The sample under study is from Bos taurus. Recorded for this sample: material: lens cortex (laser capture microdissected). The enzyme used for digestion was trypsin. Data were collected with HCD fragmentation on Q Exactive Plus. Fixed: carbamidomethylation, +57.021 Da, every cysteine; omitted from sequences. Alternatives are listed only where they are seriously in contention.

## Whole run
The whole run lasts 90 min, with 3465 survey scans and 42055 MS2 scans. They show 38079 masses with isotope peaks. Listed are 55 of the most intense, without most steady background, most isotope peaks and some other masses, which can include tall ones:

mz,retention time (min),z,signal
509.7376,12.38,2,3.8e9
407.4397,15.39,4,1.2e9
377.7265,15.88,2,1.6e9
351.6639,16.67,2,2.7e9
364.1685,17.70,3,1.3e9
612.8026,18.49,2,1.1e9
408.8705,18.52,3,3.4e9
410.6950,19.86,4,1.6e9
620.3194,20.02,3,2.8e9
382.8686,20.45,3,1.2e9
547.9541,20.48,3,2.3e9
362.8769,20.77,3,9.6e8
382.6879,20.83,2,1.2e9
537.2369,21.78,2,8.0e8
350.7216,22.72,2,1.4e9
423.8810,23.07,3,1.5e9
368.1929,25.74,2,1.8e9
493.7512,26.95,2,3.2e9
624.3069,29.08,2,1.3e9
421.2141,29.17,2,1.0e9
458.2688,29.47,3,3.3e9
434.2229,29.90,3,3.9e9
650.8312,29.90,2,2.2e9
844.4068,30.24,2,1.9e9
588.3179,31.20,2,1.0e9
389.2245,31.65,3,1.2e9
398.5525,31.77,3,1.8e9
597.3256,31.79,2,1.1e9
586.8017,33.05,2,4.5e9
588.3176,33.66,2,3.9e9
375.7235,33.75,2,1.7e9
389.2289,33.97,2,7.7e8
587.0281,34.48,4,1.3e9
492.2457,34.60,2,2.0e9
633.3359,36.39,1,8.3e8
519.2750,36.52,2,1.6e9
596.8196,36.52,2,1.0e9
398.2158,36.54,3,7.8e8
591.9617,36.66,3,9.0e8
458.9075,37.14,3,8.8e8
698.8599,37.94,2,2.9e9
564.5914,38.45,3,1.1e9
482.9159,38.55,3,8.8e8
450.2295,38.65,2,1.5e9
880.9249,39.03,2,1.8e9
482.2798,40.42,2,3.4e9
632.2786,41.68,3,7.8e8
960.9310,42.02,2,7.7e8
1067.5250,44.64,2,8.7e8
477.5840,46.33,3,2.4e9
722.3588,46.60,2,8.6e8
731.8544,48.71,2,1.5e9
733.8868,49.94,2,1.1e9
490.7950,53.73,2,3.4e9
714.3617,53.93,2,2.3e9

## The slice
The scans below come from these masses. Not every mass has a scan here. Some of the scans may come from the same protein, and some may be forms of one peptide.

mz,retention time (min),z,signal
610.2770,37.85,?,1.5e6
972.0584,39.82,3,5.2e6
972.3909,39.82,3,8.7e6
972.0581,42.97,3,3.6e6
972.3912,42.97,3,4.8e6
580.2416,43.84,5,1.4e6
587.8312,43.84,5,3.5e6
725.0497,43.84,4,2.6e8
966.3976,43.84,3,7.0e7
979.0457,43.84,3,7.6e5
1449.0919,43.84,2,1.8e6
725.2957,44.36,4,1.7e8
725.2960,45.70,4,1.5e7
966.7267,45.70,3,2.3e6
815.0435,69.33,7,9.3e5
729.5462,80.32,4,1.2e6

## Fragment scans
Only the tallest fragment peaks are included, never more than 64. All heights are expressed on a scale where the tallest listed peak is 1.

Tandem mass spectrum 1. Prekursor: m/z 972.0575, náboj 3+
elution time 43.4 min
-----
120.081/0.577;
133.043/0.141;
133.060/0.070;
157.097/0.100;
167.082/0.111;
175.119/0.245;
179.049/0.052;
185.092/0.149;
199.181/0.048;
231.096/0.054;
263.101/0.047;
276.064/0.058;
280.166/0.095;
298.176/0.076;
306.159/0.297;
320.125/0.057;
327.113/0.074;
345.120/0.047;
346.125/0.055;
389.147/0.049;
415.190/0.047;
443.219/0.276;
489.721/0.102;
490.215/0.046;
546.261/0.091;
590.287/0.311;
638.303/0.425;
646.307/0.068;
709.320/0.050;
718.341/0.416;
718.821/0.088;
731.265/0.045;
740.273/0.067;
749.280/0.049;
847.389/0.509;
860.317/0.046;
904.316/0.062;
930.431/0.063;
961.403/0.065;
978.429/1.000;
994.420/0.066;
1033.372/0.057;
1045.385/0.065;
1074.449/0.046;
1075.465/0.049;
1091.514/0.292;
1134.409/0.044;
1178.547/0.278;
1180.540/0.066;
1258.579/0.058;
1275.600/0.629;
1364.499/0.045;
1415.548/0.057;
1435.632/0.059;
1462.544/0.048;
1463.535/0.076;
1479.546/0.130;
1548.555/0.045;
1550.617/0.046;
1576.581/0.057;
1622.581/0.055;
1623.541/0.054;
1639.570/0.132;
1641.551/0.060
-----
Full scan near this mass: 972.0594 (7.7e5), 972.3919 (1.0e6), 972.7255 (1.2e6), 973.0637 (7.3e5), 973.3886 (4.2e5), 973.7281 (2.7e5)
Candidate: GDFN[Deamidated]GQM[Oxidation]HETTEDCPSIMEQFHMR (prob. 0.90) or GDFNGQ[Deamidated]M[Oxidation]HETTEDCPSIMEQFHMR (prob. 0.05)
The peaks do not settle the modification site.
Ion assignments (top candidate):
978.43: y7+
1275.60: y10+
120.08: imm(F)
847.39: y6+
638.30: y10++
718.34: y5+
590.29: y4+
306.16: y2+
1091.51: y8+
1178.55: y9+
443.22: y3+
175.12: y1+
185.09: internal PS
133.04: imm(C(cam))
1639.57: b14+
1479.55: b13+
167.08: internal PS-H2O
489.72: y7++
157.10: internal PS-CO
280.17: internal PSI-H2O
546.26: y8++
298.18: internal PSI
740.27: b13++
961.40: y7-NH3+
904.32: b8+
1435.63: y11+
276.06: internal DC
1258.58: y10-NH3+
320.13: b3+
1033.37: b9+
346.13: internal TED
231.10: internal ET
709.32: y11-H2O++
389.15: internal MEQ
263.10: internal DF
415.19: y6-H2O++
1074.45: y17++
731.27: b13-H2O++
1364.50: b12+
1134.41: b10+

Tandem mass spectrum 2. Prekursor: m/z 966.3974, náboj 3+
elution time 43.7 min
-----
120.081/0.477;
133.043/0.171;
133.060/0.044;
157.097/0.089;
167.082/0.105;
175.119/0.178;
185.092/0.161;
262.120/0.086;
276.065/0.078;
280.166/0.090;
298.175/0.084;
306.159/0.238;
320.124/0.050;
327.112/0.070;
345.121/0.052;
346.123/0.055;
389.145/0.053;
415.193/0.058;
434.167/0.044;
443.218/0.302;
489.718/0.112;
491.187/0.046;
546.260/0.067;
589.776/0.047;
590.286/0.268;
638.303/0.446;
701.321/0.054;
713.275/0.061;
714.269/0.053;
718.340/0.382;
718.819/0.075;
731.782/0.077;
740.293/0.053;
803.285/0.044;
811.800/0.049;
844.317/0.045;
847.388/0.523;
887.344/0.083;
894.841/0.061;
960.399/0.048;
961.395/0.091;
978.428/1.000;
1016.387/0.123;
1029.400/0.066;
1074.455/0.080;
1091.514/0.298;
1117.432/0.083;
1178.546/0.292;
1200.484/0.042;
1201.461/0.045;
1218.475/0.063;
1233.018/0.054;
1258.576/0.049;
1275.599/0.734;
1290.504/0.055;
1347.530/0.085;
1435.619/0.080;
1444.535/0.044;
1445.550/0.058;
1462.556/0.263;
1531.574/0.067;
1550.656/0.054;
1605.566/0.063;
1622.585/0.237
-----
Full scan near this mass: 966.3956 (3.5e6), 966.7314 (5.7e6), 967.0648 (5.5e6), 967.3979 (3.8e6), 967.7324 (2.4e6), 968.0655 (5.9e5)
Against scan 1, the neutral mass is about 16.98 Da lighter. The peaks in common include scan 1's y7++, y8+, y8++, y9+, y10+, y10++, y11+ and y17++. Shifted by that mass: scan 1's b8+ to 887.34, b9+ to 1016.39, b10+ to 1117.43, b12+ to 1347.53, b13+ to 1462.56.
Candidate: GDFNGQMHETTEDCPSIMEQFHMR (prob. 0.99)
Ion assignments:
978.43: y7+
1275.60: y10+
847.39: y6+
120.08: imm(F)
638.30: y10++
718.34: y5+
443.22: y3+
1091.51: y8+
1178.55: y9+
590.29: y4+
1462.56: b13+
306.16: y2+
1622.59: b14+
175.12: y1+
133.04: imm(C(cam))
185.09: internal PS
1016.39: b9+
489.72: y7++
167.08: internal PS-H2O
961.40: y7-NH3+
280.17: internal PSI-H2O
157.10: internal PS-CO
262.12: internal FN
1347.53: b12+
298.18: internal PSI
887.34: b8+
1117.43: b10+
1074.46: y17++
1435.62: y11+
276.07: internal DC
731.78: b13++
327.11: internal CPS-H2O
546.26: y8++
1218.48: b11+
1605.57: b14-NH3+
894.84: b16-H2O++
415.19: y6-H2O++
1445.55: b13-H2O+ isotope
346.12: internal TED
1550.66: y12+
701.32: y5-NH3+
345.12: internal CPS
320.12: b3+
1258.58: y10-NH3+
811.80: b14++
589.78: y9++
491.19: b5+
1201.46: b11-NH3+
803.29: b14-NH3++
1444.54: b13-H2O+
434.17: b4+
1200.48: b11-H2O+

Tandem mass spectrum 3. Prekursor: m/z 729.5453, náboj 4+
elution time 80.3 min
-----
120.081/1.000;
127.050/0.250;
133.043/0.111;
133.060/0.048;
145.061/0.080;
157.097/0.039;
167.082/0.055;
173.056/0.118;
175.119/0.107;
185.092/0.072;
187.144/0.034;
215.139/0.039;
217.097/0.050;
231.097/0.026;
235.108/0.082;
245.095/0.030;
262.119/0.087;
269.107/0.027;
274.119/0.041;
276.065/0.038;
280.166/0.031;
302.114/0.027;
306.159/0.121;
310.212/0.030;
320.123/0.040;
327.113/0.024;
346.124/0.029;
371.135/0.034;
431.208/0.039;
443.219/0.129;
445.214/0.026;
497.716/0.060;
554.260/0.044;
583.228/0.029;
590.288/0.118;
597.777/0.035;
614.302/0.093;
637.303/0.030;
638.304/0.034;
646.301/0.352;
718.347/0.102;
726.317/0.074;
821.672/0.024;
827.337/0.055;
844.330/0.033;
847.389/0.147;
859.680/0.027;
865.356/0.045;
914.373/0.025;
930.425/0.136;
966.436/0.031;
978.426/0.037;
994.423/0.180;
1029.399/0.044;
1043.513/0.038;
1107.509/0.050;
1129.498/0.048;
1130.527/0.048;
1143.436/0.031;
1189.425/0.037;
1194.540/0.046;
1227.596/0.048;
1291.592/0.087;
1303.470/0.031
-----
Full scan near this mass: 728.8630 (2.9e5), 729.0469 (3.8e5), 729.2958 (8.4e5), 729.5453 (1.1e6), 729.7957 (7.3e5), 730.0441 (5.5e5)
Candidate: GDFN[Deamidated]GQMHETTEDCPSIM[Oxidation]EQFHMR with an M+1 precursor (prob. 0.85) or GDFNGQ[Deamidated]MHETTEDCPSIM[Oxidation]EQFHMR with an M+1 precursor (prob. 0.05)
Ion assignments (top candidate):
120.08: imm(F)
646.30: y10++
994.42: y7+
847.39: y6+
930.43: y7-CH4SO+
443.22: y3+
306.16: y2+
173.06: b2+
590.29: y4+
133.04: imm(C(cam))
175.12: y1+
718.35: y5+
614.30: y10-CH4SO++
1291.59: y10+
145.06: a2+
726.32: y11++
185.09: internal PS
497.72: y7++
827.34: y20+++
167.08: internal PS-H2O
1107.51: y8+
1227.60: y10-CH4SO+
1194.54: y9+
554.26: y8++
320.12: b3+
431.21: y10+++
157.10: internal PS-CO
276.07: internal DC
1043.51: y8-CH4SO+
597.78: y9++
346.12: internal TED
269.11: internal MH
302.11: b3-H2O+
445.21: internal PSIM[Oxidation]
231.10: internal ET

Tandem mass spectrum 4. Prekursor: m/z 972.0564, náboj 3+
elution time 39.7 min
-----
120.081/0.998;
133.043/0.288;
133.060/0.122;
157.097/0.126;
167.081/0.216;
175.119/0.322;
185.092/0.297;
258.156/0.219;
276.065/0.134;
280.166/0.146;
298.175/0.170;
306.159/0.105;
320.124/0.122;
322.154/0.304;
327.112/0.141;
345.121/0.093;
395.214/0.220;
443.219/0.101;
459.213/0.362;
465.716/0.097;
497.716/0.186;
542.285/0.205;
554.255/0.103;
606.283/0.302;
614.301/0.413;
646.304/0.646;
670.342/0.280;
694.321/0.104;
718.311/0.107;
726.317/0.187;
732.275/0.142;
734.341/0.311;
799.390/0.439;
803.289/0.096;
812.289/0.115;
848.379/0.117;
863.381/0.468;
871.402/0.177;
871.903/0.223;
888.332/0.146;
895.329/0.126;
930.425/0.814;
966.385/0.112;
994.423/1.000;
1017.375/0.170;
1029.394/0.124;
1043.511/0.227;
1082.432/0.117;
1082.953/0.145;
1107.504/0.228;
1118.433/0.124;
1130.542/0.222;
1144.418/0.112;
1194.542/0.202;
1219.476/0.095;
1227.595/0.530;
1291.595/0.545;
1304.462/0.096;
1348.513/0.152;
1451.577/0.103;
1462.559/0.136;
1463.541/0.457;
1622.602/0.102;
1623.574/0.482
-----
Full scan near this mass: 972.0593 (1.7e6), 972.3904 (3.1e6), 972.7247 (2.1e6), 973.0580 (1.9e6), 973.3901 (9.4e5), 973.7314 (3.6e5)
Candidate: GDFN[Deamidated]GQMHETTEDCPSIMEQFHM[Oxidation]R (prob. 0.70) or GDFN[Deamidated]GQMHETTEDCPSIMEQFH[Oxidation]MR (prob. 0.10) or GDFNGQ[Deamidated]MHETTEDCPSIMEQFHM[Oxidation]R (prob. 0.05)
The peaks do not settle the modification site.
Ion assignments (top candidate):
994.42: y7+
120.08: imm(F)
930.43: y7-CH4SO+
646.30: y10++
1291.60: y10+
1227.60: y10-CH4SO+
1623.57: b14+
863.38: y6+
1463.54: b13+
799.39: y6-CH4SO+
614.30: y10-CH4SO++
459.21: y3+
175.12: y1+
734.34: y5+
322.15: y2+
606.28: y4+
185.09: internal PS
133.04: imm(C(cam))
670.34: y5-CH4SO+
1107.50: y8+
1043.51: y8-CH4SO+
1130.54: y9-CH4SO+
395.21: y3-CH4SO+
258.16: y2-CH4SO+
167.08: internal PS-H2O
542.29: y4-CH4SO+
1194.54: y9+
726.32: y11++
497.72: y7++
298.18: internal PSI
1017.38: b9+
1348.51: b12+
280.17: internal PSI-H2O
888.33: b8+
732.28: b13++
327.11: internal CPS-H2O
276.07: internal DC
895.33: b16-H2O++
157.10: internal PS-CO
1118.43: b10+
320.12: b3+
812.29: b14++
966.39: precursor-NH3+++
694.32: y11-CH4SO++
554.26: y8++
465.72: y7-CH4SO++
803.29: b14-H2O++
1219.48: b11+
345.12: internal CPS

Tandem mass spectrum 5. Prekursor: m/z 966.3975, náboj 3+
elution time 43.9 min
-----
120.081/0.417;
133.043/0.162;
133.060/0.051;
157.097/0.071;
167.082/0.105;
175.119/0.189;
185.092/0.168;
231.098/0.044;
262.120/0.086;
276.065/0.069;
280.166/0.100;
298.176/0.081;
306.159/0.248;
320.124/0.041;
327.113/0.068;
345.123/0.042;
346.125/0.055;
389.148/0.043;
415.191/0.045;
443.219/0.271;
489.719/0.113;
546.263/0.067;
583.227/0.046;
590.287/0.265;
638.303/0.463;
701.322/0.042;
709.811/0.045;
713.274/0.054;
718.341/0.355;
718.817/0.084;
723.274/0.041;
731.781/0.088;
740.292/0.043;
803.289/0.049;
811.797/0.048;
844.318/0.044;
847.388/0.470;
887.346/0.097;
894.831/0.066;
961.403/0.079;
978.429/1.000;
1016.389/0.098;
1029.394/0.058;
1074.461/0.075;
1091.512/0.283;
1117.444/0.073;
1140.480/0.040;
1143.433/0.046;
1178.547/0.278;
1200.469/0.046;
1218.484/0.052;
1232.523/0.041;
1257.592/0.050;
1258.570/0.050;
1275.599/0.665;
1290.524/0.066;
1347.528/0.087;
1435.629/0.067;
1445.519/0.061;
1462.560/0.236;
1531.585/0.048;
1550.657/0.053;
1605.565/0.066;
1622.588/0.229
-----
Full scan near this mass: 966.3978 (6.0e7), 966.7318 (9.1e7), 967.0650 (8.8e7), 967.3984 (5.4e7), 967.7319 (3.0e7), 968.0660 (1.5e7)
The same precursor as scan 2 and at about the same time. Recurring here: scan 2's y8+, y8++, y9+, y10+, y10++, y11+, y12+ and y17++.
Candidate: GDFNGQMHETTEDCPSIMEQFHMR (prob. 0.99)
Ion assignments:
978.43: y7+
1275.60: y10+
847.39: y6+
638.30: y10++
120.08: imm(F)
718.34: y5+
1091.51: y8+
1178.55: y9+
443.22: y3+
590.29: y4+
306.16: y2+
1462.56: b13+
1622.59: b14+
175.12: y1+
185.09: internal PS
133.04: imm(C(cam))
489.72: y7++
167.08: internal PS-H2O
280.17: internal PSI-H2O
1016.39: b9+
887.35: b8+
731.78: b13++
1347.53: b12+
262.12: internal FN
298.18: internal PSI
961.40: y7-NH3+
1074.46: y17++
1117.44: b10+
157.10: internal PS-CO
276.07: internal DC
327.11: internal CPS-H2O
546.26: y8++
1435.63: y11+
894.83: b16-H2O++
1605.57: b14-NH3+
1445.52: b13-NH3+
346.13: internal TED
1550.66: y12+
1218.48: b11+
1258.57: y10-NH3+
1257.59: y10-H2O+
803.29: b14-NH3++
811.80: b14++
1200.47: b11-H2O+
709.81: y11-NH3++
415.19: y6-H2O++
231.10: internal ET
389.15: internal MEQ
345.12: internal CPS
701.32: y5-NH3+
320.12: b3+
723.27: b13-NH3++

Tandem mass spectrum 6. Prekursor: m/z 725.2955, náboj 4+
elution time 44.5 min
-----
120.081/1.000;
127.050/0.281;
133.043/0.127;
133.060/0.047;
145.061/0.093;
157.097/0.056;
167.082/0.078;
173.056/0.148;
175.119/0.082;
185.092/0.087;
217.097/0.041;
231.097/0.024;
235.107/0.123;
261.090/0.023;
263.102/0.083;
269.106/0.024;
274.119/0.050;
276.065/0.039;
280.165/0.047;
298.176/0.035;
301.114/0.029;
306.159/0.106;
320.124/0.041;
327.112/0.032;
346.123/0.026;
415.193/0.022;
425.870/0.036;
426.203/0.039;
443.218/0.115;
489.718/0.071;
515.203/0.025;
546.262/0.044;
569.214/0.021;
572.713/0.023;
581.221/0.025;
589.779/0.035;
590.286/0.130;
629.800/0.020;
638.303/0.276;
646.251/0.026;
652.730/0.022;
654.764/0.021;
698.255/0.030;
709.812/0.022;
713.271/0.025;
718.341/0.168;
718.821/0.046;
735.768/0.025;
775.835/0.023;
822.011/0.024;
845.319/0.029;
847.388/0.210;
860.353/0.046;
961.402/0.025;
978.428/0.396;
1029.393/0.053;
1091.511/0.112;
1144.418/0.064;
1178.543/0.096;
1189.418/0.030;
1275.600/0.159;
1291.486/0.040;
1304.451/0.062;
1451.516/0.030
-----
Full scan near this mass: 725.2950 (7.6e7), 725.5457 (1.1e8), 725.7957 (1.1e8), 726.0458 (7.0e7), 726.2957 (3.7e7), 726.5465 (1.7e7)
Relative to scan 5, this peptide measures about 0.98 Da heavier. Recurring here: that scan's y6+, y7+, y7++, y8+, y8++, y9+, y10+ and y10++.
Candidate: GDFN[Deamidated]GQMHETTEDCPSIMEQFHMR (prob. 0.80) or GDFNGQ[Deamidated]MHETTEDCPSIMEQFHMR (prob. 0.05)
The peaks do not settle the modification site.
Ion assignments (top candidate):
120.08: imm(F)
978.43: y7+
638.30: y10++
847.39: y6+
718.34: y5+
1275.60: y10+
173.06: b2+
590.29: y4+
133.04: imm(C(cam))
235.11: internal DF-CO
443.22: y3+
1091.51: y8+
306.16: y2+
1178.54: y9+
145.06: a2+
185.09: internal PS
263.10: internal DF
175.12: y1+
167.08: internal PS-H2O
489.72: y7++
157.10: internal PS-CO
280.17: internal PSI-H2O
860.35: y21+++
546.26: y8++
320.12: b3+
426.20: y10+++ isotope
276.07: internal DC
425.87: y10+++
589.78: y9++
298.18: internal PSI
301.11: internal N[Deamidated]GQ
346.12: internal TED
961.40: y7-NH3+
231.10: internal ET
269.11: internal MH
822.01: y20+++
775.84: y12++
261.09: internal ME
415.19: y6-H2O++

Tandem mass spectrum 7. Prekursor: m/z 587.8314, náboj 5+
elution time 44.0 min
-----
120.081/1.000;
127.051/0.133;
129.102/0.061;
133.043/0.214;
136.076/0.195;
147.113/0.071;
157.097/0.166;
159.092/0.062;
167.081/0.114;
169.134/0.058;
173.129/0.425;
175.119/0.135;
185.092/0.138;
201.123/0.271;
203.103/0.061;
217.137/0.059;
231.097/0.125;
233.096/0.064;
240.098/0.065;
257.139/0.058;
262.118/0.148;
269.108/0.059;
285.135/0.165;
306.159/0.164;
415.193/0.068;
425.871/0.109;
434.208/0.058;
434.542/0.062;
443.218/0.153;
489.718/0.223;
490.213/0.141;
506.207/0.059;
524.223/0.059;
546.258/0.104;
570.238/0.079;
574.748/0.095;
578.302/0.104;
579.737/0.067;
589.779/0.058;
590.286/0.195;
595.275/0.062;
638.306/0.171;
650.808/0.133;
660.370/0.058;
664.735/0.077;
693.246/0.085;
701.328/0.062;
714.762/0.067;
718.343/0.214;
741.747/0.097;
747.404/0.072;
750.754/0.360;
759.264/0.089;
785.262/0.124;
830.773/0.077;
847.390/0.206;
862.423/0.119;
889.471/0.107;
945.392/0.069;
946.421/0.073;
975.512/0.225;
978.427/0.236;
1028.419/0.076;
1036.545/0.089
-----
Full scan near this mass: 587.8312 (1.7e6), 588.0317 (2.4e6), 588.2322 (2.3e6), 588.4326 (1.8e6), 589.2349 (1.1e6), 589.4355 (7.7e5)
Compared with scan 5, the neutral mass is about 37.95 Da heavier. The peaks in common include that scan's y3+, y4+, y5+, y6+, y7+, y7++, y8++ and y10++. Shifted by that mass, divided by the ion's charge: scan 5's b13++ to 750.75, b14++ to 830.77.
Candidate: GDFNGQMHETTEDCPSIMEQFHMR, carrying a calcium ion in place of two protons (+37.947 Da) at an undetermined site (prob. 0.90)
Ion assignments:
120.08: imm(F)
173.13: internal SI-CO
750.75: b13++
201.12: internal SI
978.43: y7+
489.72: y7++
718.34: y5+
133.04: imm(C(cam))
847.39: y6+
590.29: y4+
638.31: y10++
157.10: internal PS-CO
285.14: internal FH
306.16: y2+
443.22: y3+
262.12: internal FN
185.09: internal PS
175.12: y1+
231.10: internal TE
167.08: internal PS-H2O
425.87: y10+++
546.26: y8++
741.75: b13-H2O++
693.25: b12++
830.77: b14++
415.19: y6-H2O++
203.10: internal TT
269.11: internal MH
589.78: y9++
257.14: internal FH-CO

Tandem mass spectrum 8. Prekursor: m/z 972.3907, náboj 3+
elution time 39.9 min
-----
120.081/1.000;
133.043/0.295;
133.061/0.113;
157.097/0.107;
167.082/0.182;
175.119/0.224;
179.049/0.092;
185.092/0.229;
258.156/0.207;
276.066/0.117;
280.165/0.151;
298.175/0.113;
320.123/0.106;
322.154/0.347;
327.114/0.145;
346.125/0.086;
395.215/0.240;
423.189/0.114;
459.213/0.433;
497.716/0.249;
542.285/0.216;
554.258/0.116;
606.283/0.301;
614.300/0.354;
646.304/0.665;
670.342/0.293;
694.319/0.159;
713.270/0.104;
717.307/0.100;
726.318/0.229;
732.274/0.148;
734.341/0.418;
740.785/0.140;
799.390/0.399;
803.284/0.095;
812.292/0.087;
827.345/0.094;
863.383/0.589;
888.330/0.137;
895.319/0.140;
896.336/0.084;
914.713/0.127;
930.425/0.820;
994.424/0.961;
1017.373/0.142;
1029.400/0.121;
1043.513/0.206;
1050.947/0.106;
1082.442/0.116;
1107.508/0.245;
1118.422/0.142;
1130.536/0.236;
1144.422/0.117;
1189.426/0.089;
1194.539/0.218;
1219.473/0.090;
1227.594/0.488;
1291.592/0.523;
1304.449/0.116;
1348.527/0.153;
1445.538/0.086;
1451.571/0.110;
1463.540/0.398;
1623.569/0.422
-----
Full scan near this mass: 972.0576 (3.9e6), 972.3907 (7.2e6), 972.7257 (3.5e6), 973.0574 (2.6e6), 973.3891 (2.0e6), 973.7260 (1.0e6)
Candidate: GDFN[Deamidated]GQMHETTEDCPSIMEQFHM[Oxidation]R with an M+1 precursor (prob. 0.85)
Ion assignments:
120.08: imm(F)
994.42: y7+
930.43: y7-CH4SO+
646.30: y10++
863.38: y6+
1291.59: y10+
1227.59: y10-CH4SO+
459.21: y3+
1623.57: b14+
734.34: y5+
799.39: y6-CH4SO+
1463.54: b13+
614.30: y10-CH4SO++
322.15: y2+
606.28: y4+
133.04: imm(C(cam))
670.34: y5-CH4SO+
497.72: y7++
1107.51: y8+
395.22: y3-CH4SO+
1130.54: y9-CH4SO+
726.32: y11++
185.09: internal PS
175.12: y1+
1194.54: y9+
542.29: y4-CH4SO+
258.16: y2-CH4SO+
1043.51: y8-CH4SO+
167.08: internal PS-H2O
694.32: y11-CH4SO++
280.17: internal PSI-H2O
732.27: b13++
1118.42: b10+
1017.37: b9+
895.32: b16-H2O++
888.33: b8+
914.71: y22+++
276.07: internal DC
554.26: y8++
1082.44: y17++
423.19: y6-H2O++
298.18: internal PSI
157.10: internal PS-CO
320.12: b3+
803.28: b14-H2O++
1219.47: b11+
812.29: b14++
346.13: internal TED
1445.54: b13-H2O+

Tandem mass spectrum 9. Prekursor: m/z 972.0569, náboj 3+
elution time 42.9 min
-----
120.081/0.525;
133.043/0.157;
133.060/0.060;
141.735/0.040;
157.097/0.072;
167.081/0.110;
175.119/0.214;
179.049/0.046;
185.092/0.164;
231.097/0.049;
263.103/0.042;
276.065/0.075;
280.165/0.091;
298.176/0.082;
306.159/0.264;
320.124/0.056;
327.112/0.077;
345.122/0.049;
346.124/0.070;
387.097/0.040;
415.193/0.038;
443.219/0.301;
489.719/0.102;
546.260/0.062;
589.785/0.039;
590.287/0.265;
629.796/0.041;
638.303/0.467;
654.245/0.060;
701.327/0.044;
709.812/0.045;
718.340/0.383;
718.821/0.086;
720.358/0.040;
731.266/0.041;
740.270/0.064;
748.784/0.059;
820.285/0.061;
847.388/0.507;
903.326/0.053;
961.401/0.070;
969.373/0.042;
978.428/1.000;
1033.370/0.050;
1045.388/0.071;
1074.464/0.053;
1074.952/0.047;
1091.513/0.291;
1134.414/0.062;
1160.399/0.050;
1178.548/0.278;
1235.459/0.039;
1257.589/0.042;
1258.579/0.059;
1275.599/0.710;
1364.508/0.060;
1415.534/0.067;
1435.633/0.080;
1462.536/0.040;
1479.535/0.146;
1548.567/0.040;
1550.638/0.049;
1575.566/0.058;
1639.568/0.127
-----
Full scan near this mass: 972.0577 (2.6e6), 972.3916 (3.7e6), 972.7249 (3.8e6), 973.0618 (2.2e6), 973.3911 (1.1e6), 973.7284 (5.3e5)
Same precursor as scan 1 and at about the same time. The peaks in common include scan 1's y7+, y7++, y8+, y8++, y9+, y10+, y10++ and y11+.
Candidate: GDFN[Deamidated]GQM[Oxidation]HETTEDCPSIMEQFHMR (prob. 0.90) or GDFNGQ[Deamidated]M[Oxidation]HETTEDCPSIMEQFHMR (prob. 0.05)
The peaks do not settle the modification site.
Ion assignments (top candidate):
978.43: y7+
1275.60: y10+
120.08: imm(F)
847.39: y6+
638.30: y10++
718.34: y5+
443.22: y3+
1091.51: y8+
1178.55: y9+
590.29: y4+
306.16: y2+
175.12: y1+
185.09: internal PS
133.04: imm(C(cam))
1479.54: b13+
1639.57: b14+
167.08: internal PS-H2O
489.72: y7++
280.17: internal PSI-H2O
298.18: internal PSI
1435.63: y11+
327.11: internal CPS-H2O
276.07: internal DC
157.10: internal PS-CO
346.12: internal TED
961.40: y7-NH3+
1415.53: b13-CH4SO+
740.27: b13++
1134.41: b10+
546.26: y8++
820.29: b14++
1364.51: b12+
1258.58: y10-NH3+
1575.57: b14-CH4SO+
320.12: b3+
903.33: b16-H2O++
1033.37: b9+
345.12: internal CPS
231.10: internal ET
709.81: y11-NH3++
263.10: internal DF
969.37: b9-CH4SO+
1257.59: y10-H2O+
731.27: b13-H2O++
1235.46: b11+
415.19: y6-H2O++

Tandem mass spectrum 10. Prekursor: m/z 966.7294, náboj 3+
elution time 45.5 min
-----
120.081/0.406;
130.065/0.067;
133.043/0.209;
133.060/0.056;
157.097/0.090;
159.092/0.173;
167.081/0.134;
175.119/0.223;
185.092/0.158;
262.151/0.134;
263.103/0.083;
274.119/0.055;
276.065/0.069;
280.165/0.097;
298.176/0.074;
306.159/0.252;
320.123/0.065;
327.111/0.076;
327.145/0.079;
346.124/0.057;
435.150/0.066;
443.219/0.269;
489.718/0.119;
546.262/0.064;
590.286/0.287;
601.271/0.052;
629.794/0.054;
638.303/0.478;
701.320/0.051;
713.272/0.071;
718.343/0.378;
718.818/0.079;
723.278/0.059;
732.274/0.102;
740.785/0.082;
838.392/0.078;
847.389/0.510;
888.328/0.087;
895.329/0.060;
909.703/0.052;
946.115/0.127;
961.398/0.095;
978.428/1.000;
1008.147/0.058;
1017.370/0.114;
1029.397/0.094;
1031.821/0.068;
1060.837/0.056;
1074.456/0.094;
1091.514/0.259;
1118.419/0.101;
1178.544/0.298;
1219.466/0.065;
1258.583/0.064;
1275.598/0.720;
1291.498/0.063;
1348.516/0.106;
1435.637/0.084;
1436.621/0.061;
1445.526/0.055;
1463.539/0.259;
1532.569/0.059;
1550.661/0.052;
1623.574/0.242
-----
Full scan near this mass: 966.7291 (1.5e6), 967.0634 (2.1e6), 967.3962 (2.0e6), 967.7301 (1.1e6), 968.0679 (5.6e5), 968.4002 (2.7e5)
Compared with scan 5, the neutral mass is about 1.00 Da heavier. Shared peaks include scan 5's y8+, y8++, y9+, y10+, y10++, y11+, y12+ and y17++. Shifted by that mass: that scan's b8+ to 888.33, b9+ to 1017.37, b10+ to 1118.42, b11+ to 1219.47, b12+ to 1348.52.
Candidate: GDFN[Deamidated]GQMHETTEDCPSIMEQFHMR (prob. 0.98)
Ion assignments:
978.43: y7+
1275.60: y10+
847.39: y6+
638.30: y10++
120.08: imm(F)
718.34: y5+
1178.54: y9+
590.29: y4+
443.22: y3+
1091.51: y8+
1463.54: b13+
306.16: y2+
1623.57: b14+
175.12: y1+
133.04: imm(C(cam))
185.09: internal PS
167.08: internal PS-H2O
489.72: y7++
1017.37: b9+
1348.52: b12+
732.27: b13++
1118.42: b10+
280.17: internal PSI-H2O
961.40: y7-NH3+
1074.46: y17++
157.10: internal PS-CO
888.33: b8+
1435.64: y11+
263.10: internal DF
298.18: internal PSI
276.07: internal DC
435.15: b4+
320.12: b3+
1219.47: b11+
1258.58: y10-NH3+
546.26: y8++
895.33: b16-H2O++
723.28: b13-H2O++
346.12: internal TED
1445.53: b13-H2O+
629.79: y10-NH3++
1550.66: y12+
701.32: y5-NH3+

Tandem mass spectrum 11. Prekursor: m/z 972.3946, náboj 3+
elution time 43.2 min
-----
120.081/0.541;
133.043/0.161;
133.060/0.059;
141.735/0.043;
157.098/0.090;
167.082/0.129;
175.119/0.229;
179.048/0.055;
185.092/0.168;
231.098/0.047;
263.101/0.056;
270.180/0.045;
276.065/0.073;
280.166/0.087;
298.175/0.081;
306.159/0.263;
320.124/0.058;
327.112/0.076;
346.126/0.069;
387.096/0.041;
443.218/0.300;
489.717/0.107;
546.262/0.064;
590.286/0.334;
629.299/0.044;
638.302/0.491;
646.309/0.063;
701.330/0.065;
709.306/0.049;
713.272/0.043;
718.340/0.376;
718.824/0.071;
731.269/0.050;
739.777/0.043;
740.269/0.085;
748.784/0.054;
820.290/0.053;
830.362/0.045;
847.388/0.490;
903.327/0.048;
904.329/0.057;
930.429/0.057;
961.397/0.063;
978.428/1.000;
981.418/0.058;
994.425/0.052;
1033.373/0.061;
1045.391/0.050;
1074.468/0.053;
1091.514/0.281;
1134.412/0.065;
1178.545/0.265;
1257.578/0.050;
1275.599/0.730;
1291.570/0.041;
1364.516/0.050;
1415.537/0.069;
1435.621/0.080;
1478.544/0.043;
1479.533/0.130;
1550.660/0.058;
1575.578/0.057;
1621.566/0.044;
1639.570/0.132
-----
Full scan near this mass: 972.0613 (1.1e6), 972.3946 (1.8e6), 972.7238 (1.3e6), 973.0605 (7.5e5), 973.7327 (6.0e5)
Candidate: GDFN[Deamidated]GQM[Oxidation]HETTEDCPSIMEQFHMR with an M+1 precursor (prob. 0.85)
Ion assignments:
978.43: y7+
1275.60: y10+
120.08: imm(F)
638.30: y10++
847.39: y6+
718.34: y5+
590.29: y4+
443.22: y3+
1091.51: y8+
1178.55: y9+
306.16: y2+
175.12: y1+
185.09: internal PS
133.04: imm(C(cam))
1639.57: b14+
1479.53: b13+
167.08: internal PS-H2O
489.72: y7++
157.10: internal PS-CO
280.17: internal PSI-H2O
740.27: b13++
298.18: internal PSI
1435.62: y11+
276.07: internal DC
1415.54: b13-CH4SO+
346.13: internal TED
1134.41: b10+
546.26: y8++
961.40: y7-NH3+
1033.37: b9+
320.12: b3+
1550.66: y12+
904.33: b8+
263.10: internal DF
820.29: b14++
1257.58: y10-H2O+
731.27: b13-H2O++
1364.52: b12+
709.31: y11-H2O++
903.33: b16-H2O++
231.10: internal ET
830.36: y6-NH3+
629.30: y10-H2O++
1621.57: b14-H2O+

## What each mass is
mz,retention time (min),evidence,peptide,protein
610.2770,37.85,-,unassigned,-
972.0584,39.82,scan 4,GDFN[Deamidated]GQMHETTEDCPSIMEQFHM[Oxidation]R (site uncertain),CRYGS
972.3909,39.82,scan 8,GDFN[Deamidated]GQMHETTEDCPSIMEQFHM[Oxidation]R with an M+1 precursor,CRYGS
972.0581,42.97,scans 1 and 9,GDFN[Deamidated]GQM[Oxidation]HETTEDCPSIMEQFHMR (site uncertain),CRYGS
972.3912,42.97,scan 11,GDFN[Deamidated]GQM[Oxidation]HETTEDCPSIMEQFHMR with an M+1 precursor,CRYGS
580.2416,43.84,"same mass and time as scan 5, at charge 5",GDFNGQMHETTEDCPSIMEQFHMR,CRYGS
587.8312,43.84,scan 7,"GDFNGQMHETTEDCPSIMEQFHMR, carrying a calcium ion in place of two protons (+37.947 Da) at an undetermined site",CRYGS
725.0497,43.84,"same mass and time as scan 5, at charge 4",GDFNGQMHETTEDCPSIMEQFHMR,CRYGS
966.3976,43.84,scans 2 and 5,GDFNGQMHETTEDCPSIMEQFHMR,CRYGS
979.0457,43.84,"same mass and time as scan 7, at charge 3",GDFNGQMHETTEDCPSIMEQFHMR with a calcium ion in place of two protons (+37.947 Da); the site is not settled,CRYGS
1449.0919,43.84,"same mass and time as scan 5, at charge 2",GDFNGQMHETTEDCPSIMEQFHMR,CRYGS
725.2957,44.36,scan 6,GDFN[Deamidated]GQMHETTEDCPSIMEQFHMR (site uncertain),CRYGS
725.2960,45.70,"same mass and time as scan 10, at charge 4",GDFN[Deamidated]GQMHETTEDCPSIMEQFHMR,CRYGS
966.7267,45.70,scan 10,GDFN[Deamidated]GQMHETTEDCPSIMEQFHMR,CRYGS
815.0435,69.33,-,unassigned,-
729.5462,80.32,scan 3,GDFN[Deamidated]GQMHETTEDCPSIM[Oxidation]EQFHMR with an M+1 precursor,CRYGS